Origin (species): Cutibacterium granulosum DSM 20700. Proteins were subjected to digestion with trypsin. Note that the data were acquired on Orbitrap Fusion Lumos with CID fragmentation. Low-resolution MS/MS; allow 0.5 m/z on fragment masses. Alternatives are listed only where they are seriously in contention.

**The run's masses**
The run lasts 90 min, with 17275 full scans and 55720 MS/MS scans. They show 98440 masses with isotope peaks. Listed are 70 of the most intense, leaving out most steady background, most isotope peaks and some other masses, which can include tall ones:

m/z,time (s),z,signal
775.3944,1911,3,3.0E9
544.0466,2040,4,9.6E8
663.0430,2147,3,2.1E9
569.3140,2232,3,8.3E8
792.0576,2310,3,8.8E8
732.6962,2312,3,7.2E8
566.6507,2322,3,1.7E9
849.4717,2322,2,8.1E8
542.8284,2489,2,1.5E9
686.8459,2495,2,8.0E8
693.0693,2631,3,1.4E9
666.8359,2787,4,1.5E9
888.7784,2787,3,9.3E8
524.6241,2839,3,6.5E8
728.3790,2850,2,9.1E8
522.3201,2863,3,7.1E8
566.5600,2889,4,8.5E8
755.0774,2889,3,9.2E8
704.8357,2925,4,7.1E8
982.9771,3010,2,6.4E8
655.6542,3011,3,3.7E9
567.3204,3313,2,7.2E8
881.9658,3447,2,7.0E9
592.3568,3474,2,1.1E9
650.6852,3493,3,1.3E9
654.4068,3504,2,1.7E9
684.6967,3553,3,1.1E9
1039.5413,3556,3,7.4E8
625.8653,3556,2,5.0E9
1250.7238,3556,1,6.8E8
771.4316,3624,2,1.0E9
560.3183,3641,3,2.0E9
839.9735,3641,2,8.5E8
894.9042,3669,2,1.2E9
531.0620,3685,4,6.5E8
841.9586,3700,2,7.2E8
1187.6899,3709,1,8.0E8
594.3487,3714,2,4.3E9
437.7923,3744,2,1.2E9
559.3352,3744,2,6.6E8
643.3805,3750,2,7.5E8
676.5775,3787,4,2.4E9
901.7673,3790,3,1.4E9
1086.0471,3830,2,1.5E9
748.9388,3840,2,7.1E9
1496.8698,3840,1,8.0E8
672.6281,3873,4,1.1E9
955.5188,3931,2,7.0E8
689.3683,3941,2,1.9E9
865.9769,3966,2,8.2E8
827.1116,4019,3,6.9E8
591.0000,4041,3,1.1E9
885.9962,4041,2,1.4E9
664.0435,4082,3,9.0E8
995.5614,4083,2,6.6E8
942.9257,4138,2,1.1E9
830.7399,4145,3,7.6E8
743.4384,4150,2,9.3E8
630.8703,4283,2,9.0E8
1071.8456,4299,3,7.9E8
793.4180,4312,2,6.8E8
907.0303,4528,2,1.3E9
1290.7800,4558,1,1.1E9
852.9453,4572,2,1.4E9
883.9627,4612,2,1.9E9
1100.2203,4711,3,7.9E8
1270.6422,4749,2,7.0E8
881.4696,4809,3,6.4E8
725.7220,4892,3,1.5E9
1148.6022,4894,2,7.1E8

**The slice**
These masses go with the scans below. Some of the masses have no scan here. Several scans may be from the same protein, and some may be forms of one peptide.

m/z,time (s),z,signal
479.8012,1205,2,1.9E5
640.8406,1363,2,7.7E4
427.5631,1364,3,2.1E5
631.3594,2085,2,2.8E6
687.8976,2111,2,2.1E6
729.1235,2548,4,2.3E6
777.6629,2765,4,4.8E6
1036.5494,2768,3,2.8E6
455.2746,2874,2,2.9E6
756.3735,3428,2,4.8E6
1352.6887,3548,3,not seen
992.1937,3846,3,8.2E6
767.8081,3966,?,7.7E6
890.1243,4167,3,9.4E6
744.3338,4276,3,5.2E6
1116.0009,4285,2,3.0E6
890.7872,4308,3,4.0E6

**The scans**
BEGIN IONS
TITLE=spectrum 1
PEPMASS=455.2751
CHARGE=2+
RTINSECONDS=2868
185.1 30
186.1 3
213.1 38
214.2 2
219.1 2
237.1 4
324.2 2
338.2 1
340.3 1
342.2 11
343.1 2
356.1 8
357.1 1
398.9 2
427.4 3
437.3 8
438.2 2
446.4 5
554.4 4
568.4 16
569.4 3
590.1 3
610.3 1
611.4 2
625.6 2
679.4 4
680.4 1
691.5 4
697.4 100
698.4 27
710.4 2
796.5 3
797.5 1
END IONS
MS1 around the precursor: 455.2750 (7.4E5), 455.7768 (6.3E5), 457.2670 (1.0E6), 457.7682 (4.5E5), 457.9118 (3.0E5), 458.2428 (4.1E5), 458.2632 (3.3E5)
Proposed sequence: LVELVHSL
Estimated probability: 0.99
Protein: Uroporphyrinogen decarboxylase (L860_00440, A0A9X5LVU7)
Peak annotations: a2 (185.1); b2 (213.1); y2 (219.1); b3-H2O (324.2); b3 (342.2); y3 (356.1); y3 isotope (357.1); a4 (427.4); parent-H2O++ (446.4); b5 (554.4); y5 (568.4); y5 isotope (569.4); y6-H2O (679.4); y6-H2O isotope (680.4); b6 (691.5); y6 (697.4); y6 isotope (698.4); y7 (796.5); y7 isotope (797.5)

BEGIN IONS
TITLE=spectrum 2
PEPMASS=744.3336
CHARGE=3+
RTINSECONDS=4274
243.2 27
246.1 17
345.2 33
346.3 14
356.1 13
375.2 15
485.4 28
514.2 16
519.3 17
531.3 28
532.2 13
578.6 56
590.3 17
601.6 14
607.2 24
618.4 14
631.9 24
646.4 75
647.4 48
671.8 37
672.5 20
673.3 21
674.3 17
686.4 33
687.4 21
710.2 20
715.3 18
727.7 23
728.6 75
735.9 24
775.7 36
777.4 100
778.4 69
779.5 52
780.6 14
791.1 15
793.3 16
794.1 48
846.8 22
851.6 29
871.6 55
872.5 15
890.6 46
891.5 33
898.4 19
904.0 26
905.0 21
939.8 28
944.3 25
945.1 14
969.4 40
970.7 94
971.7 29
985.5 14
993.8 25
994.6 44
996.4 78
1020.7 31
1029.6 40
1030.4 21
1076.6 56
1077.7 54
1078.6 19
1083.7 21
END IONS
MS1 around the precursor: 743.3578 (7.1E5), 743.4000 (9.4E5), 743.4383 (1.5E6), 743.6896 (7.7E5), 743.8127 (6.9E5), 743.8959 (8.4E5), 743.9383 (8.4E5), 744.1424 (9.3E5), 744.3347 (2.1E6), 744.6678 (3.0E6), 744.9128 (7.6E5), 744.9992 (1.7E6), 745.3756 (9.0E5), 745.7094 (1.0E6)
Proposed sequence: AMMHSDPQAWGELMDWVAR
Estimated probability: 0.99
Protein: Uroporphyrinogen decarboxylase (L860_00440, A0A9X5LVU7)
Peak annotations: y2 (246.1); y3 (345.2); b9++ (485.4); y4 (531.3); y4 isotope (532.2); b10++ (578.6); y10++ (631.9); y5 (646.4); b6 (673.3); b13++ (727.7); y6 (777.4); b14++ (793.3); y7 (890.6); y7 isotope (891.5); b8 (898.4); b9 (969.4); b17++ (993.8); y9 (1076.6)

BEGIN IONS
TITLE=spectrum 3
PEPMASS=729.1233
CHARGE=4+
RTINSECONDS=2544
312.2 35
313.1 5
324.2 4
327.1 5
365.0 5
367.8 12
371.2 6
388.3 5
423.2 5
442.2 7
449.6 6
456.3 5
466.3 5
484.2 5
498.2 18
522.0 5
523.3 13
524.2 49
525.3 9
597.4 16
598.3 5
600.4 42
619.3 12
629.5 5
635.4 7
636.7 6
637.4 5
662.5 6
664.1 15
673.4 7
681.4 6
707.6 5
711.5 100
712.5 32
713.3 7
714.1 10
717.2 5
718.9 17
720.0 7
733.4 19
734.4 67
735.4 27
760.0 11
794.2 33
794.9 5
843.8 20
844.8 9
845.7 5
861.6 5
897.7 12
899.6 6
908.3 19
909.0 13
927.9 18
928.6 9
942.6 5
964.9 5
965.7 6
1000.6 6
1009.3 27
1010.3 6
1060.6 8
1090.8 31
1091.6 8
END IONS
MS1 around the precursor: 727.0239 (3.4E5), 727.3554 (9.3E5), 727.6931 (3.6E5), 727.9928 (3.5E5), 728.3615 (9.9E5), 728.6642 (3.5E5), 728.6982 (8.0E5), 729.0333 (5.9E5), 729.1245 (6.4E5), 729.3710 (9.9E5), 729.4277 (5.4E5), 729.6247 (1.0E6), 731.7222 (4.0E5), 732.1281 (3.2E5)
Proposed sequence: no reliable match

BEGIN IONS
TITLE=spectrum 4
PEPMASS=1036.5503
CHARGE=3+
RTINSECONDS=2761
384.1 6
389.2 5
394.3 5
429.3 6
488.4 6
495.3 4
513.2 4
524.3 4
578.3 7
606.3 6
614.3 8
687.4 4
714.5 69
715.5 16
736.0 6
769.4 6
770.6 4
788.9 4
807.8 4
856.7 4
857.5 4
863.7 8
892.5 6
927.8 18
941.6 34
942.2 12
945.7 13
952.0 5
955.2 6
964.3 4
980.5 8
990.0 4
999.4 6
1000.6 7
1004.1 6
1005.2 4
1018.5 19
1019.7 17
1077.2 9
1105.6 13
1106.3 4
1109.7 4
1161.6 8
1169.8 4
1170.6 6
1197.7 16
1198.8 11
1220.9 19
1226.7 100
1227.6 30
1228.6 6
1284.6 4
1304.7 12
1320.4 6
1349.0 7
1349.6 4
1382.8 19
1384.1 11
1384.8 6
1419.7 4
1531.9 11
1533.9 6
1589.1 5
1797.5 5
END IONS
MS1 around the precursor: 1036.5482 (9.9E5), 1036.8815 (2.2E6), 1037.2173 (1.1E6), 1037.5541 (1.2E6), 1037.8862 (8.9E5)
Proposed sequence: AVVAAGAQTEGHIVNLGHGVPAQTDPEVLTR
Estimated probability: 0.99
Protein: Uroporphyrinogen decarboxylase (L860_00440, A0A9X5LVU7)
Peak annotations: b5-H2O (394.3); y4 (488.4); y11++ (614.3); y6 (714.5); y6 isotope (715.5); b9 (769.4); y15++ (788.9); b18++ (863.7); b20++ (941.6); y18++ (952.0); y20++ (1077.2); y21++ (1105.6); b25++ (1197.7); y23++ (1220.9); y11 (1226.7); y11 isotope (1227.6); b14 (1304.7); y25++ (1320.4); y26++ (1349.0); y13 (1382.8); y28++ (1419.7); b16 (1531.9)

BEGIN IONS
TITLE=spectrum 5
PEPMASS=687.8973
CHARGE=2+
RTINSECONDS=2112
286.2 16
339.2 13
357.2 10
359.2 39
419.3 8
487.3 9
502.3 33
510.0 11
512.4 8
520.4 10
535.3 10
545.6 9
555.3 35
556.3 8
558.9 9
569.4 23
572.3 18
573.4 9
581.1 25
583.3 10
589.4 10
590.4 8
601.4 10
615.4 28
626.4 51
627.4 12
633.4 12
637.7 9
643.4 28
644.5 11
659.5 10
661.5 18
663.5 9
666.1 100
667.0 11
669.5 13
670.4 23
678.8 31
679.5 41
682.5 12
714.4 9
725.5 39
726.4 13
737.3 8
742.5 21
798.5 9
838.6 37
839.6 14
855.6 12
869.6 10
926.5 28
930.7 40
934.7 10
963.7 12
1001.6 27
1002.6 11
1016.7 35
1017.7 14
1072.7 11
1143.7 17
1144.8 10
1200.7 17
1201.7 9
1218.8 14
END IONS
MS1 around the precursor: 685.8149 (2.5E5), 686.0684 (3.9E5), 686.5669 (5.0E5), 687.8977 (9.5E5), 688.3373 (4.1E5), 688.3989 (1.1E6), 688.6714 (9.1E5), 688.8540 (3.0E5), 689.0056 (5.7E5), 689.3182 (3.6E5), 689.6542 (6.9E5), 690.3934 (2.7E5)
Proposed sequence: TIAAYLVAGRPSR
Estimated probability: 0.99
Protein: Uroporphyrinogen decarboxylase (L860_00440, A0A9X5LVU7)
Peak annotations: b3 (286.2); b4-H2O (339.2); b4 (357.2); y3 (359.2); b5-H2O (502.3); y9++ (510.0); b5 (520.4); y10++ (545.6); y5-NH3 (555.3); y5-NH3 isotope (556.3); y5 (572.3); y11++ (581.1); b6-H2O (615.4); y6-NH3 (626.4); y6-NH3 isotope (627.4); b6 (633.4); y6 (643.4); y6 isotope (644.5); parent-H2O++ (678.8); b7-H2O (714.4); y7-NH3 (725.5); y7-NH3 isotope (726.4); y7 (742.5); y8 (855.6); y9-NH3 (1001.6); y9-NH3 isotope (1002.6); b10 (1016.7); b10 isotope (1017.7); y11-NH3 (1143.7); y11-NH3 isotope (1144.8); b12 (1200.7); b12 isotope (1201.7)

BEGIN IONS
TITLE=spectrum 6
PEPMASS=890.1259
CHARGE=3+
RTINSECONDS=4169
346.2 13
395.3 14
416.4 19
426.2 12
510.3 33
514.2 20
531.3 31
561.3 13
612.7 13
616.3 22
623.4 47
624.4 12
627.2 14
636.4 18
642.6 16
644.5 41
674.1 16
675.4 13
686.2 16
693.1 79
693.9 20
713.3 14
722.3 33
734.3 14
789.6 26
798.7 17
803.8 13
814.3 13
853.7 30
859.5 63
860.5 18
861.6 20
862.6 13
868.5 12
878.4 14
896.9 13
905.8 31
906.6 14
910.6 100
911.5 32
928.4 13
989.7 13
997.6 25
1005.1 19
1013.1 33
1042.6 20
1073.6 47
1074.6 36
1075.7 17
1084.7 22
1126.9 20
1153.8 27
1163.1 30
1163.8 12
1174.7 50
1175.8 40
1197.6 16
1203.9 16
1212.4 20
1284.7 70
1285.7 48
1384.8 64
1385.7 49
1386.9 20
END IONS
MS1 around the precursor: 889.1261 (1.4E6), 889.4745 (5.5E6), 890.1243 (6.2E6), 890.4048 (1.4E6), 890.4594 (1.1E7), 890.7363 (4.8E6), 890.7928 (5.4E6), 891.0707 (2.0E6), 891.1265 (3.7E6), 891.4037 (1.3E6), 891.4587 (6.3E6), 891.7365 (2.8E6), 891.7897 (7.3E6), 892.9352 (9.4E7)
Proposed sequence: VDSNDISKPGLGTPLTYGMVIDFTK
Estimated probability: 0.99
Protein: Probable endolytic peptidoglycan transglycosylase RlpA (rlpA, A0A9X5R0P5)
Peak annotations: y3 (395.3); b4 (416.4); y4 (510.3); b5-NH3 (514.2); b5 (531.3); y5 (623.4); y5 isotope (624.4); b6-NH3 (627.2); b6 or y11++ (644.5); y12++ (693.1); y6 (722.3); b16-H2O++ (789.6); b16++ (798.7); y7 (853.7); b8 (859.5); b8 isotope (860.5); y17++ (905.8); y8 (910.6); y8 isotope (911.5); y19++ (1013.1); y9 (1073.6); y9 isotope (1074.6); y10 (1174.7); y10 isotope (1175.8); b13 (1284.7); b13 isotope (1285.7); y12 (1384.8); y12 isotope (1385.7)

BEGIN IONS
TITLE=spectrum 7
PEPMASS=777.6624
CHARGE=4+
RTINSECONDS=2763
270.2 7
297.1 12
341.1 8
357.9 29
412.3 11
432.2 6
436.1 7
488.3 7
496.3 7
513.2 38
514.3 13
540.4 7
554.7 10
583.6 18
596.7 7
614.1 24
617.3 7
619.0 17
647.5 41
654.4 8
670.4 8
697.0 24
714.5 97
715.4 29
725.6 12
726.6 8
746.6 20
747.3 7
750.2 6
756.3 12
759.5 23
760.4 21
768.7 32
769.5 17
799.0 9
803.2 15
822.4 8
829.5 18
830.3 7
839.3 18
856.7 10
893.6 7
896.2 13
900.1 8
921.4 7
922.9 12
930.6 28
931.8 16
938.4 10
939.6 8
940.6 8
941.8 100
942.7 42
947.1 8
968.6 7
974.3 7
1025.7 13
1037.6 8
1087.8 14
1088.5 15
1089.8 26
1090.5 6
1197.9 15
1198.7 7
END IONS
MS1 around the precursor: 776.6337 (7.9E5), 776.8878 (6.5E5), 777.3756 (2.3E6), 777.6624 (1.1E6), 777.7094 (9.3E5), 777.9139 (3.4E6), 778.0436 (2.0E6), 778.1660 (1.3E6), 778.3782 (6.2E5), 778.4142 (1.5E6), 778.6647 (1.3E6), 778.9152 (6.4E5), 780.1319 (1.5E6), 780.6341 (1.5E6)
The same neutral mass as scan 4, in a different charge state and at about the same time. Shared peaks include scan 4's b20++, b25++, y4, y6 and y11++.
Proposed sequence: AVVAAGAQTEGHIVNLGHGVPAQTDPEVLTR
Estimated probability: 0.90
Protein: Uroporphyrinogen decarboxylase (L860_00440, A0A9X5LVU7)
Peak annotations: b3 (270.2); b4 (341.1); y6++ (357.9); b5 (412.3); y4 (488.3); b7 (540.4); y11++ (614.1); y5 (617.3); y6 (714.5); y6 isotope (715.4); b25+++ (799.0); y7 (829.5); y8 (930.6); y8 isotope (931.8); b20++ (941.8); y28+++ (947.1); b22++ (1025.7); b23++ (1089.8); b25++ (1197.9)

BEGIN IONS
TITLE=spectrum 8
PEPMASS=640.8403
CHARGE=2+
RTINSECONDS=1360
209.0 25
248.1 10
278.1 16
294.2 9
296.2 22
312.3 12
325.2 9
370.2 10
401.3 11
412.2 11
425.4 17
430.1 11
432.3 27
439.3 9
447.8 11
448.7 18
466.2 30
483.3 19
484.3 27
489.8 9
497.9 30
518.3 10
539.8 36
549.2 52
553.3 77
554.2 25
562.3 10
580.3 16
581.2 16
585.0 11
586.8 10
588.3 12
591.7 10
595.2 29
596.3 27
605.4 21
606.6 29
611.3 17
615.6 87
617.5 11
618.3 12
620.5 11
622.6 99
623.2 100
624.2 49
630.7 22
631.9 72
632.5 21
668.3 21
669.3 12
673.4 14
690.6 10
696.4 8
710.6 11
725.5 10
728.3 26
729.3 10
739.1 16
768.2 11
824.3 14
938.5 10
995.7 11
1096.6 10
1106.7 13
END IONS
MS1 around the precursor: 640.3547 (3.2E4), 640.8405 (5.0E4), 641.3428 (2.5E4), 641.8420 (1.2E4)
Proposed sequence: ALTGGGGVDGAIHR
Estimated probability: 0.99
Protein: RNase III inhibitor (H641_08737, U1GAK2)
Peak annotations: y2-H2O (294.2); y2 (312.3); b4-H2O (325.2); y3 (425.4); b6-H2O (439.3); y12-H2O++ (539.8); y12++ (549.2); y5 (553.3); y5 isotope (554.2); y13++ (605.4); parent-H2O++ (631.9); y6 (668.3); y6 isotope (669.3); b9 (728.3); b9 isotope (729.3); y8 (824.3); y10 (938.5); y11 (995.7); y12 (1096.6); b13 (1106.7)

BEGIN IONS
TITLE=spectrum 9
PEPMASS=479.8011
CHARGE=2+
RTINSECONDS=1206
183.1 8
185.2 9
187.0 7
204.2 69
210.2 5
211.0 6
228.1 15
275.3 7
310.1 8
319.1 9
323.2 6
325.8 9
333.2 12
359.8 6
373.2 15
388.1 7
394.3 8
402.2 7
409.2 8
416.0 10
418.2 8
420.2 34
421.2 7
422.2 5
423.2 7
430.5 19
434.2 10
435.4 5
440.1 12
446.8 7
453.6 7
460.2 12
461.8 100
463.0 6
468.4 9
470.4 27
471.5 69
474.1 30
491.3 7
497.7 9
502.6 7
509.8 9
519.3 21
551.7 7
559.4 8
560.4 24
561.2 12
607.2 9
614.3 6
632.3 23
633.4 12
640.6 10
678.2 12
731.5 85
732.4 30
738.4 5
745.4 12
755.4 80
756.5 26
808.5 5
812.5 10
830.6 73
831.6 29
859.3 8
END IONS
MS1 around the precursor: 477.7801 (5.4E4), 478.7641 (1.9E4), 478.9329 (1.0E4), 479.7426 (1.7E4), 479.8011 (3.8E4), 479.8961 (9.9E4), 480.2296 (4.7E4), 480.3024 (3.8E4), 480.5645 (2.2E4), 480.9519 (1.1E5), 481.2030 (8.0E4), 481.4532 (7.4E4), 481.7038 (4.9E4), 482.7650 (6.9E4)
Proposed sequence: KVVLTVDGK
Estimated probability: 0.99
Protein: Probable endolytic peptidoglycan transglycosylase RlpA (rlpA, A0A9X5R0P5)
Peak annotations: y2 (204.2); b2-H2O (210.2); b2-NH3 (211.0); b2 (228.1); b3-NH3 (310.1); y3 (319.1); y8++ (416.0); y4 (418.2); b4-NH3 (423.2); y5 (519.3); y6-H2O (614.3); y6 (632.3); y6 isotope (633.4); b6 (640.6); y7 (731.5); y7 isotope (732.4); b7-NH3 (738.4); b7 (755.4); b7 isotope (756.5); b8 (812.5); y8 (830.6); y8 isotope (831.6)

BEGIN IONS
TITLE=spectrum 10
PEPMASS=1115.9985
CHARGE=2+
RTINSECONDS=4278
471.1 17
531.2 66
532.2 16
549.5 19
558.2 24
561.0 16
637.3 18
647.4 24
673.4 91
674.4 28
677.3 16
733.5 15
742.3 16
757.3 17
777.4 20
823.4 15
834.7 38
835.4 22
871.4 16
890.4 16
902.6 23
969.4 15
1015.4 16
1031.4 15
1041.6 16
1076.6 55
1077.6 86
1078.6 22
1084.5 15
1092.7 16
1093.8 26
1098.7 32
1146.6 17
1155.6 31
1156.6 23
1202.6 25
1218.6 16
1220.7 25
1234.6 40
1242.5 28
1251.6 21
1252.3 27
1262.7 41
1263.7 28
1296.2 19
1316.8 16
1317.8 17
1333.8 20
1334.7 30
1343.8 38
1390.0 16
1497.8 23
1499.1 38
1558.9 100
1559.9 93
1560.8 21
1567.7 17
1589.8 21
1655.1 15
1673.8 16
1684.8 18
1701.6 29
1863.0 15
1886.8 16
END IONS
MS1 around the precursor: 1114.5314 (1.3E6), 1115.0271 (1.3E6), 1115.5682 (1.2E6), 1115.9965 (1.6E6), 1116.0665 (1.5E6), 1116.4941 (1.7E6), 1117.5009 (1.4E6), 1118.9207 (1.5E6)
The same neutral mass as scan 2, in a different charge state and at about the same time. Shared peaks include that scan's b6, b9, y4, y6, y7 and y9.
Proposed sequence: AMMHSDPQAWGELMDWVAR
Estimated probability: 0.99
Protein: Uroporphyrinogen decarboxylase (L860_00440, A0A9X5LVU7)
Peak annotations: y4 (531.2); y4 isotope (532.2); b5 (558.2); b6 (673.4); b6 isotope (674.4); y6 (777.4); y7 (890.4); b9 (969.4); y9 (1076.6); b10 (1155.6); b10 isotope (1156.6); y10 (1262.7); y10 isotope (1263.7); y11 (1333.8); y13 (1558.9); y13 isotope (1559.9); b14-H2O (1567.7); y14 (1673.8); b16 (1886.8)

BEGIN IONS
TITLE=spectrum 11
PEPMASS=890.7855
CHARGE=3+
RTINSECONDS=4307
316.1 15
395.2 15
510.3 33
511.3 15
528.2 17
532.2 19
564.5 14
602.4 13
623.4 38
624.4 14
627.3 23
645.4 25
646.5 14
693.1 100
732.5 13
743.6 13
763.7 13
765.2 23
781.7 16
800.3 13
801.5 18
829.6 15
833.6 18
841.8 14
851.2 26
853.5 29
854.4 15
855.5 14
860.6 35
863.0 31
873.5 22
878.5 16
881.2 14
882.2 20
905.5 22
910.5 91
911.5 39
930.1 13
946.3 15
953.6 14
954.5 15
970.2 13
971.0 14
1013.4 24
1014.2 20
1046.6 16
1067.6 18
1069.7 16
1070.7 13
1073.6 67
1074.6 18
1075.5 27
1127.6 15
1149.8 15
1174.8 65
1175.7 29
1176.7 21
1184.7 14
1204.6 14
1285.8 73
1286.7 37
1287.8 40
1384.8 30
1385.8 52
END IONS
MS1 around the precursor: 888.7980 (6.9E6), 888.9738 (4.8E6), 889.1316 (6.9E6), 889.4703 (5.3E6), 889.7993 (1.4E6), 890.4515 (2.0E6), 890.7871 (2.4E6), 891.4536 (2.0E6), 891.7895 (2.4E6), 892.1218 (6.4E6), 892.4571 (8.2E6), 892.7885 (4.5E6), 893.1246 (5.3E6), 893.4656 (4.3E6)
Proposed sequence: VDSN[Deamidated]DISKPGLGTPLTYGMVIDFTK isolated at M+1
Estimated probability: 0.90
Protein: Probable endolytic peptidoglycan transglycosylase RlpA (rlpA, A0A9X5R0P5)
Peak annotations: y3 (395.2); y4 (510.3); y4 isotope (511.3); b5 (532.2); b11++ (564.5); y5 (623.4); y5 isotope (624.4); b6-H2O (627.3); b6 (645.4); b6 isotope (646.5); y12++ (693.1); b7 (732.5); y13++ (743.6); y7 (853.5); y7 isotope (854.4); b8 (860.6); y17++ (905.5); y8 (910.5); y8 isotope (911.5); y19++ (1013.4); y20++ (1069.7); y9 (1073.6); y9 isotope (1074.6); b11 or y21++ (1127.6); y10 (1174.8); y10 isotope (1175.7); b12 or y22++ (1184.7); b13 or y24++ (1285.8); y11 (1287.8); y12 (1384.8)

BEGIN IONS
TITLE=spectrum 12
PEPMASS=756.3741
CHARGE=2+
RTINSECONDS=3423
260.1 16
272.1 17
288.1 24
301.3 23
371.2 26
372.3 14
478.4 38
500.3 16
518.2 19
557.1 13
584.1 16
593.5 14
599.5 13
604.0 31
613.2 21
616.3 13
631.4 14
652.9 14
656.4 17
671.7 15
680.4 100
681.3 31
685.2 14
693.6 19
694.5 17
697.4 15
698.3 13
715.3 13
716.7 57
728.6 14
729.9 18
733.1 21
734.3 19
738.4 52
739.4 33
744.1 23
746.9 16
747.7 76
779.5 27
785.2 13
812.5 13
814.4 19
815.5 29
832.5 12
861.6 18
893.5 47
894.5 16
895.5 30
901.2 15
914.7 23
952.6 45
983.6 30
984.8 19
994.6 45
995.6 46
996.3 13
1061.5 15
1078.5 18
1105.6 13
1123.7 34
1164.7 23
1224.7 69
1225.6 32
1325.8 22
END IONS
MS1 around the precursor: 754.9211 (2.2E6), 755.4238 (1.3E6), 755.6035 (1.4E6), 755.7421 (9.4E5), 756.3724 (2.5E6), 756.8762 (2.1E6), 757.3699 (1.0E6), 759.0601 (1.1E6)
Proposed sequence: WTTETNVSDFLAK
Estimated probability: 0.99
Protein: Probable endolytic peptidoglycan transglycosylase RlpA (rlpA, A0A9X5R0P5)
Peak annotations: a2 (260.1); b2 (288.1); b3-H2O (371.2); y4 (478.4); b4-H2O (500.3); b4 (518.2); y5 (593.5); y6 (680.4); y6 isotope (681.3); b6-H2O (715.3); parent-H2O++ (747.7); y7 (779.5); b7-H2O (814.4); b7-NH3 (815.5); b7 (832.5); y8 (893.5); y8 isotope (894.5); y9 (994.6); y10-H2O (1105.6); y10 (1123.7); y11 (1224.7); y11 isotope (1225.6); y12 (1325.8)

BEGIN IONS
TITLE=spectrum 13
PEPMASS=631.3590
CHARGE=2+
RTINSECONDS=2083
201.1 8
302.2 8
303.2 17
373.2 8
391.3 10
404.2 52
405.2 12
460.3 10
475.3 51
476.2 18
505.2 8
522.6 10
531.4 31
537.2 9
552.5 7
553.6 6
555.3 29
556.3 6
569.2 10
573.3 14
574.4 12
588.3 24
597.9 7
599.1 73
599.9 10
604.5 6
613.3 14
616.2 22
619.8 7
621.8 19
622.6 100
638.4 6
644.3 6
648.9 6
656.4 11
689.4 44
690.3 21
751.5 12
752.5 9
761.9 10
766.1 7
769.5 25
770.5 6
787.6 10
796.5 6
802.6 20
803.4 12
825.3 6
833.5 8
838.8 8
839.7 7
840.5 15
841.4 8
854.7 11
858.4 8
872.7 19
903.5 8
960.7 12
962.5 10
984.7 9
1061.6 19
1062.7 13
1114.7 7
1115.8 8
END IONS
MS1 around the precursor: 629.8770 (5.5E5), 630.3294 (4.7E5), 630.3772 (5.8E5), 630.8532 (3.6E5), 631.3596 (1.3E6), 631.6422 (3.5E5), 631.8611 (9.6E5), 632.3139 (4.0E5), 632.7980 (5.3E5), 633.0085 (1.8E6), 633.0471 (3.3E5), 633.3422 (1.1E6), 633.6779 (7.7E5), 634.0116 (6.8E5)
Proposed sequence: TVTGTLTIATQR
Estimated probability: 0.99
Protein: Glucoamylase S1/S2 (L860_04920, A0A9X5R3W6)
Peak annotations: b2 (201.1); b3 (302.2); y2 (303.2); y3 (404.2); y3 isotope (405.2); b5 (460.3); y4 (475.3); y4 isotope (476.2); y10++ (531.4); b6-H2O (555.3); b6 (573.3); y5 (588.3); parent-H2O++ (622.6); b7-H2O (656.4); y6 (689.4); y6 isotope (690.3); b8-H2O (769.5); b8-H2O isotope (770.5); b8 (787.6); y7 (802.6); y7 isotope (803.4); b9-H2O (840.5); b9-H2O isotope (841.4); b9 (858.4); y8 (903.5); y9 (960.7); y10 (1061.6); y10 isotope (1062.7)

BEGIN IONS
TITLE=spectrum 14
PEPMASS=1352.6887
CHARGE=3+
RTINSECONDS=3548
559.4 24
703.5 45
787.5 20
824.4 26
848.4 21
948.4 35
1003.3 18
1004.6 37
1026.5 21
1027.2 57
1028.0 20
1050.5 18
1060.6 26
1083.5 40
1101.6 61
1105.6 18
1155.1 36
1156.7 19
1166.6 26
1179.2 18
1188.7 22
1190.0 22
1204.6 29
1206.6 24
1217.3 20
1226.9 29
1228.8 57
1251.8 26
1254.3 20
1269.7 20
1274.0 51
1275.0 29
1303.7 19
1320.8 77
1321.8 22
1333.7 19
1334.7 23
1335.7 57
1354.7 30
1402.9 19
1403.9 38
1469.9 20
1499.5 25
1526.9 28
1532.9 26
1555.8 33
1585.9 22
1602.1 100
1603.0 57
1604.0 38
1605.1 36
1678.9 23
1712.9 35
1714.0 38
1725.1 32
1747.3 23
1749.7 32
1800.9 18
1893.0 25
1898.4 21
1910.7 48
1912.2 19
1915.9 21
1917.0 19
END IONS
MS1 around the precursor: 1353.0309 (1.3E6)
Proposed sequence: VHPGTVQEVLGSQGITVGEHDSVQPALNSDVSDGSVITVK
Estimated probability: 0.90
Protein: Probable endolytic peptidoglycan transglycosylase RlpA (rlpA, A0A9X5R0P5)
Peak annotations: y5 (559.4); y7 (703.5); b8 (848.4); y10 (1004.6); b10 (1060.6); y11-H2O (1101.6); y12-H2O (1188.7); b12 (1204.6); y12 (1206.6); y13 (1320.8); y13 isotope (1321.8); b30++ (1526.9); b16-H2O (1585.9); y16 (1602.1); y16 isotope (1603.0); y17-NH3 (1712.9); y17-NH3 isotope (1714.0); b35++ (1749.7); y38++ (1910.7)

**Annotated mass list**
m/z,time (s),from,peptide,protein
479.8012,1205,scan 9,KVVLTVDGK,rlpA
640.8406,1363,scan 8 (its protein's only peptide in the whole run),ALTGGGGVDGAIHR,RNase III inhibitor (U1GAK2) (rests on one peptide)
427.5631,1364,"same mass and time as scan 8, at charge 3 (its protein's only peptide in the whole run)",ALTGGGGVDGAIHR,RNase III inhibitor (U1GAK2) (rests on one peptide)
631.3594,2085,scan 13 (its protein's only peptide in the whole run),TVTGTLTIATQR,Glucoamylase S1/S2 (A0A9X5R3W6) (rests on one peptide)
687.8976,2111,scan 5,TIAAYLVAGRPSR,Uroporphyrinogen decarboxylase (A0A9X5LVU7)
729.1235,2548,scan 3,unknown,-
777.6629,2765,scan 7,AVVAAGAQTEGHIVNLGHGVPAQTDPEVLTR,Uroporphyrinogen decarboxylase (A0A9X5LVU7)
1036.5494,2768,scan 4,AVVAAGAQTEGHIVNLGHGVPAQTDPEVLTR,Uroporphyrinogen decarboxylase (A0A9X5LVU7)
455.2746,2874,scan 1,LVELVHSL,Uroporphyrinogen decarboxylase (A0A9X5LVU7)
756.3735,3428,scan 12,WTTETNVSDFLAK,rlpA
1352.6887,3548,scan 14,VHPGTVQEVLGSQGITVGEHDSVQPALNSDVSDGSVITVK,rlpA
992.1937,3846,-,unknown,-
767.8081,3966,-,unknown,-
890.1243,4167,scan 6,VDSNDISKPGLGTPLTYGMVIDFTK,rlpA
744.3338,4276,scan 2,AMMHSDPQAWGELMDWVAR,Uroporphyrinogen decarboxylase (A0A9X5LVU7)
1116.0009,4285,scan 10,AMMHSDPQAWGELMDWVAR,Uroporphyrinogen decarboxylase (A0A9X5LVU7)
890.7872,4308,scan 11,VDSN[Deamidated]DISKPGLGTPLTYGMVIDFTK isolated at M+1,rlpA

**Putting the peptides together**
- Scans 1, 2, 4, 5, 7 and 10: 4 peptides of Uroporphyrinogen decarboxylase (L860_00440, A0A9X5LVU7). These scans cover residues 145-157, 164-182 and 308-346 of its 346 residues.
- Scans 6, 9, 11, 12 and 14: 4 peptides of Probable endolytic peptidoglycan transglycosylase RlpA (rlpA, A0A9X5R0P5). These scans cover residues 45-84, 88-96, 101-113 and 174-198 of its 403 residues.